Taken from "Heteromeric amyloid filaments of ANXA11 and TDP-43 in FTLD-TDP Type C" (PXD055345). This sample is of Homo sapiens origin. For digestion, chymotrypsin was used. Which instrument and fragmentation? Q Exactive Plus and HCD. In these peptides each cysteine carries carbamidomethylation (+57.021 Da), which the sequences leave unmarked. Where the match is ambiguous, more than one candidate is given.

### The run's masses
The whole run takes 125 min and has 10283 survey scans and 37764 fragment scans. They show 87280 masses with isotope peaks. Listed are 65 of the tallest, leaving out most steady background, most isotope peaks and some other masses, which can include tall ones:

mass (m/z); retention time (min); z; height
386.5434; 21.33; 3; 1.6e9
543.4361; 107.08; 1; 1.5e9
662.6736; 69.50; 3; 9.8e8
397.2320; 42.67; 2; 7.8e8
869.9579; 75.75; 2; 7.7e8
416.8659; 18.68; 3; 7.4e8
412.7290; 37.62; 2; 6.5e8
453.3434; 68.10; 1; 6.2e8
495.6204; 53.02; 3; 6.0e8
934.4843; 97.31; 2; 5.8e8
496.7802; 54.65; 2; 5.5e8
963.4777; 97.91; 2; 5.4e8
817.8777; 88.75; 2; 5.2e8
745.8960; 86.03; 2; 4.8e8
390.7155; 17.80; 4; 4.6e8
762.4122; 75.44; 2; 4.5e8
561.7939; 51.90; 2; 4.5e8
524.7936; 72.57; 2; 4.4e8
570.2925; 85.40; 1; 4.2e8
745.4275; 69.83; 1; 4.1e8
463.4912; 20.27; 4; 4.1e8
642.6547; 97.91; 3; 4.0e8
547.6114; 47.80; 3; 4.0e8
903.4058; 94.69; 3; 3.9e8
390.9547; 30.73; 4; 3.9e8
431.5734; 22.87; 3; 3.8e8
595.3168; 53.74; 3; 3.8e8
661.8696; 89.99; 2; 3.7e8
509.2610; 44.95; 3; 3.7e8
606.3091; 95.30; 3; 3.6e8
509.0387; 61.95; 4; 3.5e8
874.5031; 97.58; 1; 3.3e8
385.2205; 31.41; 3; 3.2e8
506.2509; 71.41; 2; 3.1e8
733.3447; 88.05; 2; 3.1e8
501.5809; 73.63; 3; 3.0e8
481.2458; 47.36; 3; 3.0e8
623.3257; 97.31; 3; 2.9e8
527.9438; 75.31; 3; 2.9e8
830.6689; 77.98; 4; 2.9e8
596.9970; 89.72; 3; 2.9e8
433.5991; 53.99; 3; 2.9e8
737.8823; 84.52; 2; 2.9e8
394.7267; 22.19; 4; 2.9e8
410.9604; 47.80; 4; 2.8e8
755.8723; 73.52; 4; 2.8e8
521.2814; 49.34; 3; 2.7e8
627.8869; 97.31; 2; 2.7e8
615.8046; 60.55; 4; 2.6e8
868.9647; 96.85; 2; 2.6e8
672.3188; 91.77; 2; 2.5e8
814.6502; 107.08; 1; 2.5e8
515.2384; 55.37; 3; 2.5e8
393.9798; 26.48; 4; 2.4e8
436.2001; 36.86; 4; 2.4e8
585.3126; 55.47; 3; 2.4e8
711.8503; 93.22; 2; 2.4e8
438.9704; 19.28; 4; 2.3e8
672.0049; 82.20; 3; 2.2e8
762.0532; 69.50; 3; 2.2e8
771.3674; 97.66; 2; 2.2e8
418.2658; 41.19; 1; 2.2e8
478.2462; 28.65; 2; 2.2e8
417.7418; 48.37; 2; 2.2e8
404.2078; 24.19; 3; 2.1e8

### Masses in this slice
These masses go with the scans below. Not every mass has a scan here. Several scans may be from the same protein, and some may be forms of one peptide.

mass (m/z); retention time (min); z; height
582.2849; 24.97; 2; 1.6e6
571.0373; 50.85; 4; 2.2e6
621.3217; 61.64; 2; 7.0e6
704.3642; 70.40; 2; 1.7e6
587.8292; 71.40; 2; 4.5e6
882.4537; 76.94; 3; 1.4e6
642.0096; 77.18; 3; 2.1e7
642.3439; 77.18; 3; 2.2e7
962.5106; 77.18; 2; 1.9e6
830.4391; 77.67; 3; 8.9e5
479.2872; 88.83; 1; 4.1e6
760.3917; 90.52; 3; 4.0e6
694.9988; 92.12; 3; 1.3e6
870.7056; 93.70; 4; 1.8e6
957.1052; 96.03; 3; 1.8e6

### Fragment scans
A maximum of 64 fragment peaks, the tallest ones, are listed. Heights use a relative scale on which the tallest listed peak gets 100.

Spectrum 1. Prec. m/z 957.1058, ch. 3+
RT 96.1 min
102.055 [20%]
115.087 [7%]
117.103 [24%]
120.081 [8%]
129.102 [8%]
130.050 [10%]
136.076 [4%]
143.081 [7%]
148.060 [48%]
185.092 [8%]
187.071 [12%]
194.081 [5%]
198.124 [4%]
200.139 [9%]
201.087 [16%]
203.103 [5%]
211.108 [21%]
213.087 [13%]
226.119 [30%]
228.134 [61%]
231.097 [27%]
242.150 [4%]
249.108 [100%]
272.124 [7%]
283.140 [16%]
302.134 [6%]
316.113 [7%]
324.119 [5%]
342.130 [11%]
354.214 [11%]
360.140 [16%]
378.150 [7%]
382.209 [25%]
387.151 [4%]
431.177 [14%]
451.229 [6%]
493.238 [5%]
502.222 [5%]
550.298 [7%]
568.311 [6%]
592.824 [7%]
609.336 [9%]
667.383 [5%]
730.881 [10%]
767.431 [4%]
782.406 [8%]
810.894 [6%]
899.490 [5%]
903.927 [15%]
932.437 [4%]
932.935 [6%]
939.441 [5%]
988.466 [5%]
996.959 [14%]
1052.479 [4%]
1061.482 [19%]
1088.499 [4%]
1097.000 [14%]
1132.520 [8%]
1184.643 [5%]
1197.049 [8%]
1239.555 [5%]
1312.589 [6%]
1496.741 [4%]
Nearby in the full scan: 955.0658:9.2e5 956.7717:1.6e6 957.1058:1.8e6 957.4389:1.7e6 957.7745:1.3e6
Call: VQPQGVSVVDFVRFECGEGEEAAETE at M+1
Confidence in the match: 60%
Competing matches: something unlisted 40%
Fragment matches:
m/z 249.108: y2
m/z 228.134: b2
m/z 148.060: y1
m/z 226.119: internal QP
m/z 231.097: y2-H2O
m/z 382.209: internal PQGV
m/z 211.108: b2-NH3
m/z 102.055: imm. E
m/z 201.087: internal EA
m/z 283.140: internal PQG
m/z 360.140: y3-H2O
m/z 431.177: y4-H2O
m/z 187.071: internal GE
m/z 130.050: y1-H2O
m/z 609.336: b6
m/z 200.139: a2
m/z 120.081: imm. F
m/z 316.113: internal EGE
m/z 378.150: y3
m/z 143.081: internal AA
m/z 115.087: internal AA-CO
m/z 272.124: internal EAA
m/z 302.134: internal AET
m/z 568.311: internal PQGVSV
m/z 493.238: b5-NH3
m/z 198.124: internal QP-CO
m/z 387.151: internal GEEA

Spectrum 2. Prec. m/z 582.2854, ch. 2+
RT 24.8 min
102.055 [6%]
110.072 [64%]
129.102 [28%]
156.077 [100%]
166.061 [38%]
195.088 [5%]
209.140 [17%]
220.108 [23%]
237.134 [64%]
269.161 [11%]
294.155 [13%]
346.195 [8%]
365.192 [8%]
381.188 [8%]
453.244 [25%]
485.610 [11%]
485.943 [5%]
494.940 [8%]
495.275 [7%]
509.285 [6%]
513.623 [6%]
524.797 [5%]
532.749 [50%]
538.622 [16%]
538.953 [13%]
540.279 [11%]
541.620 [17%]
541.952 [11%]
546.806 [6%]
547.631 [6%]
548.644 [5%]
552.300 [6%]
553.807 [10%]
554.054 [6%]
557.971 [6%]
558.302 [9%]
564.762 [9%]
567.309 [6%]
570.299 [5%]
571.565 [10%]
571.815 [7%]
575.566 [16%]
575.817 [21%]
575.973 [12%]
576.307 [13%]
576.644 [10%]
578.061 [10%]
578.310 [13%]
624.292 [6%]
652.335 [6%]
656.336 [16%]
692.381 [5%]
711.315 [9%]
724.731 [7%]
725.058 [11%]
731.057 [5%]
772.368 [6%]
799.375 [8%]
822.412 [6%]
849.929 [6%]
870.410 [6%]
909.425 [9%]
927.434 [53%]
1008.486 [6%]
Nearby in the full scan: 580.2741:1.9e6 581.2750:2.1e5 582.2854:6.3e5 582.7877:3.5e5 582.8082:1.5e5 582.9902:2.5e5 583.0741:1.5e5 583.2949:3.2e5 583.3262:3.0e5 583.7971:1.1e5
Call: VHGAMQSPSLH
Confidence in the match: 99%
Fragment matches:
m/z 156.077: y1
m/z 110.072: imm. H
m/z 237.134: b2
m/z 927.434: y9
m/z 532.749: y10²⁺
m/z 453.244: y4
m/z 209.140: a2
m/z 294.155: b3
m/z 540.279: y5
m/z 269.161: y2
m/z 909.425: y9-H2O
m/z 711.315: b7
m/z 365.192: b4
m/z 799.375: y7
m/z 624.292: b6
m/z 1008.486: b10
m/z 870.410: y8
m/z 195.088: internal HG

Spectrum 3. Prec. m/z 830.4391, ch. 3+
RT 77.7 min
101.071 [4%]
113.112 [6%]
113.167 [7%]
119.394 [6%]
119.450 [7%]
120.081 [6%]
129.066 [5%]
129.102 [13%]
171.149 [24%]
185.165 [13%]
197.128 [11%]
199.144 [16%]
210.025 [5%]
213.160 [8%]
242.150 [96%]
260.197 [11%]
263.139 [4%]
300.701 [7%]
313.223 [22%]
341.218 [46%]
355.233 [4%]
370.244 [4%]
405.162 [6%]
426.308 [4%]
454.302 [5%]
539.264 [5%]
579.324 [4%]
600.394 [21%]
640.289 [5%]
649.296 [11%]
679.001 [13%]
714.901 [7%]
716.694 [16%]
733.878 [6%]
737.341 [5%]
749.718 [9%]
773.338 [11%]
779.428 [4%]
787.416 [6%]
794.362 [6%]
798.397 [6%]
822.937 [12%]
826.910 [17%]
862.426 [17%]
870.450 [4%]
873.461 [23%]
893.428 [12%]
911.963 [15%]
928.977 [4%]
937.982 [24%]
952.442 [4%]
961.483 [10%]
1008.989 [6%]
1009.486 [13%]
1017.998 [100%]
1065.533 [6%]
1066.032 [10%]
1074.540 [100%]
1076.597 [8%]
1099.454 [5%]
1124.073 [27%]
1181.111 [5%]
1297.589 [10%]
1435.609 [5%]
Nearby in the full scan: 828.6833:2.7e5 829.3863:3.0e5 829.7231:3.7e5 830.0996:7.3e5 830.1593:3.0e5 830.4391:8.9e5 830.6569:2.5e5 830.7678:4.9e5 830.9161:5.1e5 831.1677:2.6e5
Call: GALVICETSEQKTNLEDVGRRL at M+1
Confidence in the match: 90%
Fragment matches:
m/z 1017.998: y17²⁺
m/z 1074.540: y18²⁺
m/z 242.150: b3
m/z 341.218: b4
m/z 1124.073: y19²⁺
m/z 937.982: y16²⁺
m/z 873.461: y15²⁺
m/z 313.223: a4
m/z 600.394: y5
m/z 1009.486: y17-NH3²⁺
m/z 185.165: internal LV-CO
m/z 822.937: y14²⁺
m/z 1066.032: y18-NH3²⁺
m/z 749.718: y19³⁺
m/z 213.160: internal LV
m/z 300.701: y5²⁺
m/z 714.901: y12²⁺
m/z 1008.989: y17-H2O²⁺
m/z 1065.533: y18-H2O²⁺
m/z 787.416: y20³⁺
m/z 454.302: b5
m/z 129.066: b2
m/z 928.977: y16-H2O²⁺
m/z 101.071: a2
m/z 426.308: a5

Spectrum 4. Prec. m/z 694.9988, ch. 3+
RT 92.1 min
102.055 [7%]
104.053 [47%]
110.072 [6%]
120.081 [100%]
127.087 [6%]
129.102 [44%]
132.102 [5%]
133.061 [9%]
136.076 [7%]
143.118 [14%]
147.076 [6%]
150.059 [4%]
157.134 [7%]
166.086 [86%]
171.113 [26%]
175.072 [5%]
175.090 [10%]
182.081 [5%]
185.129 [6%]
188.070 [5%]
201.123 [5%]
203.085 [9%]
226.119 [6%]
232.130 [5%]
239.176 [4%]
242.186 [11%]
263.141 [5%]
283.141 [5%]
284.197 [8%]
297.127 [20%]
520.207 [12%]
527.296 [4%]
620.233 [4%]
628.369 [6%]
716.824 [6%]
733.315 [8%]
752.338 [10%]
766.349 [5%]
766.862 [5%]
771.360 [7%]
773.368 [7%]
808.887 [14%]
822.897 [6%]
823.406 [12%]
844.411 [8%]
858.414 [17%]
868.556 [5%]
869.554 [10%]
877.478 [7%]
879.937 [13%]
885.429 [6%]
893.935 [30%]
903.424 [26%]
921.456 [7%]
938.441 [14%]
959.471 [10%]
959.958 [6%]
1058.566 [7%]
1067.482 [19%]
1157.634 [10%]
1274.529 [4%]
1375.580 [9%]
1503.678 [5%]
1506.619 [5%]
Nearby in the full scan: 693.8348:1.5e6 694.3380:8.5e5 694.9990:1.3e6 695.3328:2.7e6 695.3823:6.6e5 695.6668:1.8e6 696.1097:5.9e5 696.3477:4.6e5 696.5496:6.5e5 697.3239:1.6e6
Call: VAIKTDCDIEDDRLAAMF
Confidence in the match: 99%
Fragment matches:
m/z 120.081: imm. F
m/z 166.086: y1
m/z 104.053: imm. M
m/z 893.935: b16²⁺
m/z 903.424: b8
m/z 171.113: b2
m/z 297.127: y2
m/z 1067.482: y9
m/z 858.414: b15²⁺
m/z 938.441: y8
m/z 143.118: a2
m/z 823.406: y7
m/z 242.186: internal IK
m/z 175.090: internal AM-CO
m/z 203.085: internal AM
m/z 284.197: b3
m/z 771.360: b7-NH3
m/z 102.055: imm. E
m/z 157.134: internal AI-CO
m/z 185.129: internal AI
m/z 628.369: b6
m/z 822.897: b14²⁺
m/z 766.349: b13²⁺

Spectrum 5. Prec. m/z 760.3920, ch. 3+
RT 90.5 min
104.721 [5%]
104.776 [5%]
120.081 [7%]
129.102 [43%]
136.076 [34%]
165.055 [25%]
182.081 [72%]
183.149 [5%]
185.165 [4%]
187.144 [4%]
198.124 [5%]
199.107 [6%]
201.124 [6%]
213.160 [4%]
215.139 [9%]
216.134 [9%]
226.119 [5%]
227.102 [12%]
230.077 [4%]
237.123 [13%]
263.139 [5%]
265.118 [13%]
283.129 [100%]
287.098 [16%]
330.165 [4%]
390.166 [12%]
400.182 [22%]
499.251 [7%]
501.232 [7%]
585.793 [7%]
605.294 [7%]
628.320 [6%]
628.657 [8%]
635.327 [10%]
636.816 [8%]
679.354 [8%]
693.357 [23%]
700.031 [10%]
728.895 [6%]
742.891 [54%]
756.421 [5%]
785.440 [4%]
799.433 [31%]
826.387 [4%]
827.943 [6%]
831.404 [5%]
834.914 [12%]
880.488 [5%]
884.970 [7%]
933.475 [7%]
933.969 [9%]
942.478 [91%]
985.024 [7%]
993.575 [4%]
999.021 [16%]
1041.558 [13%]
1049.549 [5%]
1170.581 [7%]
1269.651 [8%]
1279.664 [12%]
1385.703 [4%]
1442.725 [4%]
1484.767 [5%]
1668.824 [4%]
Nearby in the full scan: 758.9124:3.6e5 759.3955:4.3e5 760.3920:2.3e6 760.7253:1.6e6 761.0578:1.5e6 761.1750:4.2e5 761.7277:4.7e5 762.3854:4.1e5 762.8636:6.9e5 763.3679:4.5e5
Call: KSPEYPEGRDIIVIGNDITY
Confidence in the match: 99%
Fragment matches:
m/z 283.129: y2
m/z 942.478: b17²⁺
m/z 182.081: y1
m/z 742.891: b13²⁺
m/z 136.076: imm. Y
m/z 799.433: b14²⁺
m/z 693.357: b12²⁺
m/z 400.182: internal IGND
m/z 287.098: internal GND
m/z 999.021: b18²⁺
m/z 265.118: y2-H2O
m/z 390.166: internal PEY
m/z 227.102: internal PE
m/z 216.134: b2
m/z 215.139: internal IT
m/z 933.969: b17-NH3²⁺
m/z 636.816: b11²⁺
m/z 605.294: b5
m/z 933.475: b17-H2O²⁺
m/z 884.970: b16²⁺
m/z 827.943: b15²⁺
m/z 199.107: b2-NH3
m/z 1484.767: b13
m/z 198.124: b2-H2O
m/z 1049.549: b19²⁺
m/z 330.165: internal DIT
m/z 1385.703: b12
m/z 230.077: internal ND
m/z 187.144: internal IT-CO
m/z 213.160: internal IV
m/z 185.165: internal IV-CO

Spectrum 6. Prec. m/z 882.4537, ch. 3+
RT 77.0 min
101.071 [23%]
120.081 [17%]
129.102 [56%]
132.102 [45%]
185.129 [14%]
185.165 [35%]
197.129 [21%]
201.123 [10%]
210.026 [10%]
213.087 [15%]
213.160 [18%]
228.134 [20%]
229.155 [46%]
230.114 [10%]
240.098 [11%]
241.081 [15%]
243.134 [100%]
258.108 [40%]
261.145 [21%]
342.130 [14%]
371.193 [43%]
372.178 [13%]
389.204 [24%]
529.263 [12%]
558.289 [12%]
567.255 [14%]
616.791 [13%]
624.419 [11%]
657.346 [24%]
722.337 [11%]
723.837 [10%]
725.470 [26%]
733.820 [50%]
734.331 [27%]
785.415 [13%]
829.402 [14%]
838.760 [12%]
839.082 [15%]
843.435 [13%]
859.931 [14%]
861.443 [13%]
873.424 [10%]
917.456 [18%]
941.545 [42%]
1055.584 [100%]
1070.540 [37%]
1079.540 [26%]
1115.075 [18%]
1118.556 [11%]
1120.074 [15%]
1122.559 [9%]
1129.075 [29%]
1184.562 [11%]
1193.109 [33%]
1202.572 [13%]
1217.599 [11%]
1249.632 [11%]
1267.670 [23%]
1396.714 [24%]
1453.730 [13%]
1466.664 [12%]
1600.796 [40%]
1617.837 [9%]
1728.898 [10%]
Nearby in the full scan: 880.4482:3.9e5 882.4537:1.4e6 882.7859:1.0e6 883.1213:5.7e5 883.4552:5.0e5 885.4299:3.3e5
Call: VIAARITSENPDEGFKPSSGTVQEL
Confidence in the match: 99%
Fragment matches:
m/z 1055.584: b10
m/z 243.134: y2-H2O
m/z 132.102: y1
m/z 371.193: y3-H2O
m/z 941.545: b9
m/z 258.108: internal QE
m/z 1600.796: b15
m/z 1070.540: b21-H2O²⁺
m/z 185.165: a2
m/z 1193.109: b23²⁺
m/z 1129.075: b22²⁺
m/z 725.470: b7
m/z 1079.540: b21²⁺
m/z 389.204: y3
m/z 1396.714: b13
m/z 101.071: imm. Q
m/z 1267.670: b12
m/z 261.145: y2
m/z 228.134: internal VQ
m/z 917.456: y9
m/z 213.160: b2
m/z 120.081: imm. F
m/z 1120.074: b22-H2O²⁺
m/z 213.087: internal PD
m/z 185.129: internal IA
m/z 342.130: internal PDE
m/z 372.178: y3-NH3
m/z 1453.730: b14
m/z 529.263: internal PSSGTV
m/z 1249.632: y12
m/z 240.098: internal QE-H2O
m/z 624.419: b6
m/z 230.114: internal QE-CO
m/z 1728.898: b16
m/z 201.123: internal TV

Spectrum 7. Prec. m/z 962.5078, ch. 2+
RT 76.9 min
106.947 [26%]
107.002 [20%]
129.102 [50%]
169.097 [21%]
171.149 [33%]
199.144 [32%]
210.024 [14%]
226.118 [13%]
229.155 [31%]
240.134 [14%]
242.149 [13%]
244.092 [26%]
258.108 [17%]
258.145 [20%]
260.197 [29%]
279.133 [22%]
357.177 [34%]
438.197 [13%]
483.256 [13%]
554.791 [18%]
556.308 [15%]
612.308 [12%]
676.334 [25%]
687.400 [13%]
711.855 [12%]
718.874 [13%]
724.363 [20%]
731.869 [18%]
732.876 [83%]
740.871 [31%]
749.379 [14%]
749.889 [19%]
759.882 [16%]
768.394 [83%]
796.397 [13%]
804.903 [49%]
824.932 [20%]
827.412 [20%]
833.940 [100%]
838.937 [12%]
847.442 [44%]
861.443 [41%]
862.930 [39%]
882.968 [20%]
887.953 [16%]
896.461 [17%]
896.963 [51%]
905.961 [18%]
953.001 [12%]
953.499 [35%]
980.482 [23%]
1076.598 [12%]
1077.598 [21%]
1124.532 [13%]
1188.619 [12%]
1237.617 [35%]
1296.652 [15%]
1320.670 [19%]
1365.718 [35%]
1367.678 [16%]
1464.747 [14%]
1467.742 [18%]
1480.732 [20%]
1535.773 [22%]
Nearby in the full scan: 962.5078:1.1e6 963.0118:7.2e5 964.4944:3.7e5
Call: SGLPAGPDREGSLKDQLAL
Confidence in the match: 99%
Fragment matches:
m/z 833.940: y16²⁺
m/z 896.963: b18²⁺
m/z 804.903: b16²⁺
m/z 861.443: b17²⁺
m/z 1237.617: b13
m/z 1365.718: b14
m/z 953.499: p-H2O²⁺
m/z 357.177: internal DQL
m/z 740.871: b15²⁺
m/z 980.482: b10
m/z 1480.732: b15
m/z 258.145: b3
m/z 824.932: y16-H2O²⁺
m/z 749.889: y14²⁺
m/z 731.869: b15-H2O²⁺
m/z 887.953: b18-H2O²⁺
m/z 240.134: b3-H2O
m/z 483.256: b6
m/z 796.397: b16-NH3²⁺
m/z 1124.532: b12
m/z 226.118: internal PAG
m/z 687.400: y6
m/z 438.197: internal PAGPD

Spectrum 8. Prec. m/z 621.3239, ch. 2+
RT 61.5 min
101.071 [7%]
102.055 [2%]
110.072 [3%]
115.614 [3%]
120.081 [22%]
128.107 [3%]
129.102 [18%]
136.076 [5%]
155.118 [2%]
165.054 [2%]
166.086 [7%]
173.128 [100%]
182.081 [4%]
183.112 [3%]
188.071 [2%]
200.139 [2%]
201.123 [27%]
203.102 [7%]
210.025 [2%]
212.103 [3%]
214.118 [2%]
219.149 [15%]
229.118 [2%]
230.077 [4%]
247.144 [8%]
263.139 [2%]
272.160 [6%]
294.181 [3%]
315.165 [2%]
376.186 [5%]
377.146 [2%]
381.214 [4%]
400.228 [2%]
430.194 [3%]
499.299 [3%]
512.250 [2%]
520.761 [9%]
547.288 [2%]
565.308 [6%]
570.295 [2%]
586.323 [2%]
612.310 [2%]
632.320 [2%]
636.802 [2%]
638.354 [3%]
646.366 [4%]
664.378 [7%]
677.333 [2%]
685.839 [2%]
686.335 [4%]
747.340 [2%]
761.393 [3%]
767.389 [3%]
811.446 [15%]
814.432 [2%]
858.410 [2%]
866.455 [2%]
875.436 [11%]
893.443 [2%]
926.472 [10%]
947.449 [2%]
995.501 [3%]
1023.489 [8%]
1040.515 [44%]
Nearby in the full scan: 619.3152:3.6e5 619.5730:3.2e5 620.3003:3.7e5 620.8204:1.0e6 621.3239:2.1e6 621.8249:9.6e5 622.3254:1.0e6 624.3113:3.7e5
Call: FVEVEGTVKAY
Confidence in the match: 99%
Fragment matches:
m/z 120.081: imm. F
m/z 219.149: a2
m/z 247.144: b2
m/z 136.076: imm. Y
m/z 376.186: b3
m/z 381.214: y3
m/z 182.081: y1
m/z 995.501: y9
m/z 767.389: y7
m/z 638.354: y6
m/z 612.310: p-H2O²⁺
m/z 866.455: y8
m/z 102.055: imm. E

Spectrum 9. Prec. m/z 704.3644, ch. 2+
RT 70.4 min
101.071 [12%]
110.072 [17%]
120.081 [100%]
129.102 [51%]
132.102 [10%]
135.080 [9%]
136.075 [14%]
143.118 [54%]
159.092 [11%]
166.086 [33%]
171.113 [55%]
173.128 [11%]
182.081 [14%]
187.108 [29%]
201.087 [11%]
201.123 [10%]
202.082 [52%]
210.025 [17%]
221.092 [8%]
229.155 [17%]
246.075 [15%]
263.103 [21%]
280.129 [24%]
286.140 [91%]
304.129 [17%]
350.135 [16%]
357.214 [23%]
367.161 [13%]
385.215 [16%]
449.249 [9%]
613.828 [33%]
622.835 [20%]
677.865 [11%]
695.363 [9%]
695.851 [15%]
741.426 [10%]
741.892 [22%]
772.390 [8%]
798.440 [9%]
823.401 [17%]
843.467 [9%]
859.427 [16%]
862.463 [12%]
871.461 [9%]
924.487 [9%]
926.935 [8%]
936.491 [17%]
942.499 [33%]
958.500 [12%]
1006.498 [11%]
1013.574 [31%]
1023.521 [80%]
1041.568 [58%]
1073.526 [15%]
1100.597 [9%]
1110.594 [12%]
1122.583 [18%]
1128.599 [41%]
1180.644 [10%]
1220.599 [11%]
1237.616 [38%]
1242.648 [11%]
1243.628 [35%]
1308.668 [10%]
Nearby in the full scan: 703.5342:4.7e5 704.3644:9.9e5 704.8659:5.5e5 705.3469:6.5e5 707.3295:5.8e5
Call: VADVSLRNSVSNF
Confidence in the match: 99%
Fragment matches:
m/z 120.081: imm. F
m/z 286.140: b3
m/z 1023.521: y9
m/z 1041.568: b10
m/z 171.113: b2
m/z 143.118: a2
m/z 202.082: internal NS
m/z 1128.599: b11
m/z 1237.616: y11
m/z 942.499: b9
m/z 166.086: y1
m/z 1013.574: a10
m/z 187.108: internal VS
m/z 280.129: y2
m/z 263.103: y2-NH3
m/z 1122.583: y10
m/z 936.491: y8
m/z 823.401: y7
m/z 350.135: y3-NH3
m/z 695.851: p-NH3²⁺
m/z 367.161: y3
m/z 1110.594: b11-H2O
m/z 1006.498: y9-NH3
m/z 1242.648: b12
m/z 1220.599: y11-NH3
m/z 173.128: internal SL-CO
m/z 741.426: b7
m/z 201.123: internal SL
m/z 695.363: p-H2O²⁺
m/z 924.487: b9-H2O

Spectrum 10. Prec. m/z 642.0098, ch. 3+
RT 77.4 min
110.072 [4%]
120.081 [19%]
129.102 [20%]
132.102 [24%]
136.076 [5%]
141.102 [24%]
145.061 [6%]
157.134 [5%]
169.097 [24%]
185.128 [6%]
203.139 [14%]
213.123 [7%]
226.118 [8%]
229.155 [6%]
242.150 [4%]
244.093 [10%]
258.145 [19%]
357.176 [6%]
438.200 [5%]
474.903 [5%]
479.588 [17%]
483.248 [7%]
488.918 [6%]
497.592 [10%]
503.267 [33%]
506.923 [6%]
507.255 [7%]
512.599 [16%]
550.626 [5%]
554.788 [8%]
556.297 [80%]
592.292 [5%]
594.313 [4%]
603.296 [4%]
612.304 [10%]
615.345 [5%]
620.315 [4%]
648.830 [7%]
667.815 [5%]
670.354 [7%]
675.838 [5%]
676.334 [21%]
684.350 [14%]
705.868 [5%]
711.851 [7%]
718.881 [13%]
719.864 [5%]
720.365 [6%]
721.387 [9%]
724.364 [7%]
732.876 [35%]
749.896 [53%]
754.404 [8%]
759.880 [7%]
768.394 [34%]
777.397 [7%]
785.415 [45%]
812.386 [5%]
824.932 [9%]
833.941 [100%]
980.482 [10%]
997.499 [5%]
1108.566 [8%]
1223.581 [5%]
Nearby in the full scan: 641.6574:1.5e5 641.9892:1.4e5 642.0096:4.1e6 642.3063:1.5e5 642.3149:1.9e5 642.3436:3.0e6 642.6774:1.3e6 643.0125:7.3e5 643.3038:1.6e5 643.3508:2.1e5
The same neutral mass as scan 7, at another charge and at about the same time. The peaks in common include scan 7's b3, b10, y14²⁺ and y16²⁺.
Call: SGLPAGPDREGSLKDQLAL
Confidence in the match: 99%
Fragment matches:
m/z 833.941: y16²⁺
m/z 556.297: y16³⁺
m/z 749.896: y14²⁺
m/z 785.415: y15²⁺
m/z 132.102: y1
m/z 258.145: b3
m/z 203.139: y2
m/z 980.482: b10
m/z 824.932: y16-H2O²⁺
m/z 721.387: y13²⁺
m/z 226.118: internal PAG
m/z 145.061: b2
m/z 185.128: y2-H2O
m/z 357.176: internal DQL
m/z 438.200: internal PAGPD
m/z 615.345: y11²⁺

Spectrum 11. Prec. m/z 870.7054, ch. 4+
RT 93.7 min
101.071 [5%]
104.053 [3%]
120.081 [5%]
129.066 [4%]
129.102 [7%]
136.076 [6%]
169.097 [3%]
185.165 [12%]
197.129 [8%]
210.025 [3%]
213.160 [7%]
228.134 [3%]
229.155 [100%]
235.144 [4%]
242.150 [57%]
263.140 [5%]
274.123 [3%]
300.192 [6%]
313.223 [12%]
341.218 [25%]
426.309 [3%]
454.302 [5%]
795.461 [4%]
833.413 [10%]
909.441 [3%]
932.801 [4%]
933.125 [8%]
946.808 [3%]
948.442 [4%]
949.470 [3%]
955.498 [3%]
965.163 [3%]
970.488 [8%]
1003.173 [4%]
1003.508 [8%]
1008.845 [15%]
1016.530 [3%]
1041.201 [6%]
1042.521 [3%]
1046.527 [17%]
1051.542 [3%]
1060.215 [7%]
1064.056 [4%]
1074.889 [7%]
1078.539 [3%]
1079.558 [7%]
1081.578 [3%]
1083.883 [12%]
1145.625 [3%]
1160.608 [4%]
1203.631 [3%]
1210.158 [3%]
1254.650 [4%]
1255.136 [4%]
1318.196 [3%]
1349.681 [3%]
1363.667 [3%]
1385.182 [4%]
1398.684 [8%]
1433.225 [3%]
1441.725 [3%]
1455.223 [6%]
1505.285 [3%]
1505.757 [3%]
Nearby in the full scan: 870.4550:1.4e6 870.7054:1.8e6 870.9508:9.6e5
Call: GALVICETSEQKTNLEDVGRRLGQHVVGMAPL at M+2
Confidence in the match: 85%
Competing matches: something unlisted 15%
Fragment matches:
m/z 229.155: y2
m/z 242.150: b3
m/z 341.218: b4
m/z 1046.527: y28³⁺
m/z 1008.845: y27³⁺
m/z 313.223: a4
m/z 185.165: internal LV-CO
m/z 1083.883: b30³⁺
m/z 1079.558: y29³⁺
m/z 213.160: internal LV
m/z 1060.215: b29³⁺
m/z 300.192: y3
m/z 454.302: b5
m/z 101.071: a2
m/z 795.461: y15²⁺
m/z 129.066: b2
m/z 1255.136: b23-H2O²⁺
m/z 955.498: y26³⁺
m/z 1081.578: y20²⁺
m/z 426.309: a5
m/z 1145.625: y21²⁺
m/z 169.097: internal AP
m/z 274.123: internal IC
m/z 104.053: imm. M
m/z 1016.530: b28³⁺
m/z 228.134: internal NL

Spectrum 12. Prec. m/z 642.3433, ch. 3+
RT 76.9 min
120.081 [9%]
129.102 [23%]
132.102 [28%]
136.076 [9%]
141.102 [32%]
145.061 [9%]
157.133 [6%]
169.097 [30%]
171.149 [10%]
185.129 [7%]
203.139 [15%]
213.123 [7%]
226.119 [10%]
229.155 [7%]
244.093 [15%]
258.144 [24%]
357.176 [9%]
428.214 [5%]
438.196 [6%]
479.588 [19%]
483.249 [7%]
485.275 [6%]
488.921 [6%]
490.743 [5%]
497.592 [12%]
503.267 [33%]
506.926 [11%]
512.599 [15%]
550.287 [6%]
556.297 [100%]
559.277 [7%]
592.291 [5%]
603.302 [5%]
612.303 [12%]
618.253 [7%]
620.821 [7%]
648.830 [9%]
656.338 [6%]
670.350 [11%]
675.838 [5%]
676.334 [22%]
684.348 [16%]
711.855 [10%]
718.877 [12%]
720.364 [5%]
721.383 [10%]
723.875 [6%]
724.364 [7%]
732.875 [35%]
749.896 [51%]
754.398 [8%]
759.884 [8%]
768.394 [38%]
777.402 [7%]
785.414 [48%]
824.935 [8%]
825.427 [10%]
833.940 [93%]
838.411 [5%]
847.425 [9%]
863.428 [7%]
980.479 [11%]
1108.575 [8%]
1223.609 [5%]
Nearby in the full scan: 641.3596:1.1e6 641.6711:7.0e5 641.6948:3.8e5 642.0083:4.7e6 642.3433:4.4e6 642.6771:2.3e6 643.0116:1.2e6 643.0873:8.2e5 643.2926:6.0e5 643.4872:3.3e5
Call: SGLPAGPDREGSLKDQLAL at M+1
Confidence in the match: 90%
Fragment matches:
m/z 556.297: y16³⁺
m/z 833.940: y16²⁺
m/z 749.896: y14²⁺
m/z 785.414: y15²⁺
m/z 132.102: y1
m/z 258.144: b3
m/z 203.139: y2
m/z 980.479: b10
m/z 226.119: internal PAG
m/z 721.383: y13²⁺
m/z 825.427: y16-NH3²⁺
m/z 357.176: internal DQL
m/z 145.061: b2
m/z 824.935: y16-H2O²⁺
m/z 185.129: y2-H2O
m/z 438.196: internal PAGPD
m/z 485.275: internal LKDQ
m/z 428.214: internal DQLA
m/z 490.743: b10²⁺

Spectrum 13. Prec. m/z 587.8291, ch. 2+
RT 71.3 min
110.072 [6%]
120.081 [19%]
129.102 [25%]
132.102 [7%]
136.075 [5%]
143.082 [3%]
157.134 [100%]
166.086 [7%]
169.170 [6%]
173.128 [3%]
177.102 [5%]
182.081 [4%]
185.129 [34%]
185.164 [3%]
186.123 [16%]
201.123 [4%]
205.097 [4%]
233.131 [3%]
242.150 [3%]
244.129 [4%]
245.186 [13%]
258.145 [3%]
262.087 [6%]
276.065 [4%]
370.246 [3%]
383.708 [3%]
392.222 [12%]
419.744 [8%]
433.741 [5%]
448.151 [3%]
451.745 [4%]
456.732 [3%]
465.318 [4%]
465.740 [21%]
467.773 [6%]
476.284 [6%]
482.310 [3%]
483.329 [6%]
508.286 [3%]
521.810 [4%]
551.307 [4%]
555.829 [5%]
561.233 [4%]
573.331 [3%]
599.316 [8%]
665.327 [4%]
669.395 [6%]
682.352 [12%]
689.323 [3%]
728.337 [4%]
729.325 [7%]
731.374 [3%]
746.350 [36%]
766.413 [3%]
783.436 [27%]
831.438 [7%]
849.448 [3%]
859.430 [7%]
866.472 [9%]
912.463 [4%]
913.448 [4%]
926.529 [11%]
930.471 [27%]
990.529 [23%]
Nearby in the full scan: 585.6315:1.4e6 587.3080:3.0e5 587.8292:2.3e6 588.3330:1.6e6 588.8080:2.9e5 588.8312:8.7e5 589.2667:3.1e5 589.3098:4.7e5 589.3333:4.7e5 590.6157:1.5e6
Call: AIGKLGENM(+15.99)IL
Confidence in the match: 99%
Fragment matches:
m/z 157.134: a2
m/z 185.129: b2
m/z 930.471: b9
m/z 783.436: b8
m/z 990.529: y9
m/z 465.740: b9²⁺
m/z 186.123: internal GK
m/z 245.186: y2
m/z 392.222: y3
m/z 926.529: y9-CH4SO
m/z 866.472: b9-CH4SO
m/z 132.102: y1
m/z 483.329: b5
m/z 669.395: b7
m/z 262.087: internal NM(+15.99)
m/z 555.829: p-CH4SO²⁺
m/z 913.448: b9-NH3
m/z 465.318: b5-H2O
m/z 912.463: b9-H2O
m/z 370.246: b4
m/z 766.413: b8-NH3
m/z 456.732: b9-H2O²⁺
m/z 242.150: b3
m/z 448.151: internal GENM(+15.99)
m/z 383.708: b8-NH3²⁺

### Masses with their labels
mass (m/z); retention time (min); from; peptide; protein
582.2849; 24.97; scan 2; VHGAMQSPSLH; TSFM
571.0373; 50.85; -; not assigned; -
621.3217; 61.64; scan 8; FVEVEGTVKAY; ACACA
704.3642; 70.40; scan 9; VADVSLRNSVSNF; ACACA
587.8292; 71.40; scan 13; AIGKLGENM(+15.99)IL; TSFM
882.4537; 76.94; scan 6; VIAARITSENPDEGFKPSSGTVQEL; ACACA (or a close relative)
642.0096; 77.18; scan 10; SGLPAGPDREGSLKDQLAL; TSFM
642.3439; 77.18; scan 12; SGLPAGPDREGSLKDQLAL at M+1; TSFM
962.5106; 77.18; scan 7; SGLPAGPDREGSLKDQLAL; TSFM
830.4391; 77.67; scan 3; GALVICETSEQKTNLEDVGRRL at M+1; TSFM
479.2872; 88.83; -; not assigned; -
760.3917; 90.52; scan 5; KSPEYPEGRDIIVIGNDITY; ACACA
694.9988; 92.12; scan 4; VAIKTDCDIEDDRLAAMF; ACACA
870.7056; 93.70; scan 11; GALVICETSEQKTNLEDVGRRLGQHVVGMAPL at M+2; TSFM
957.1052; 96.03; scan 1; VQPQGVSVVDFVRFECGEGEEAAETE at M+1 (uncertain); TSFM, if the peptide is right

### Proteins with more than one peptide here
- Scans 2, 3, 7, 10, 11, 12 and 13: 5 peptides of Elongation factor Ts, mitochondrial (TSFM, P43897). These scans cover residues 170-199, 217-227 and 235-266 of its 325 residues. Scan 1 may belong here too.
- Scans 4, 5, 6, 8 and 9: 5 peptides of Acetyl-CoA carboxylase 1 (ACACA, Q13085). These scans cover residues 505-529, 639-651, 1291-1308, 1667-1686 and 2252-2262 of its 2346 residues. 1 of the peptides could also come from a close relative.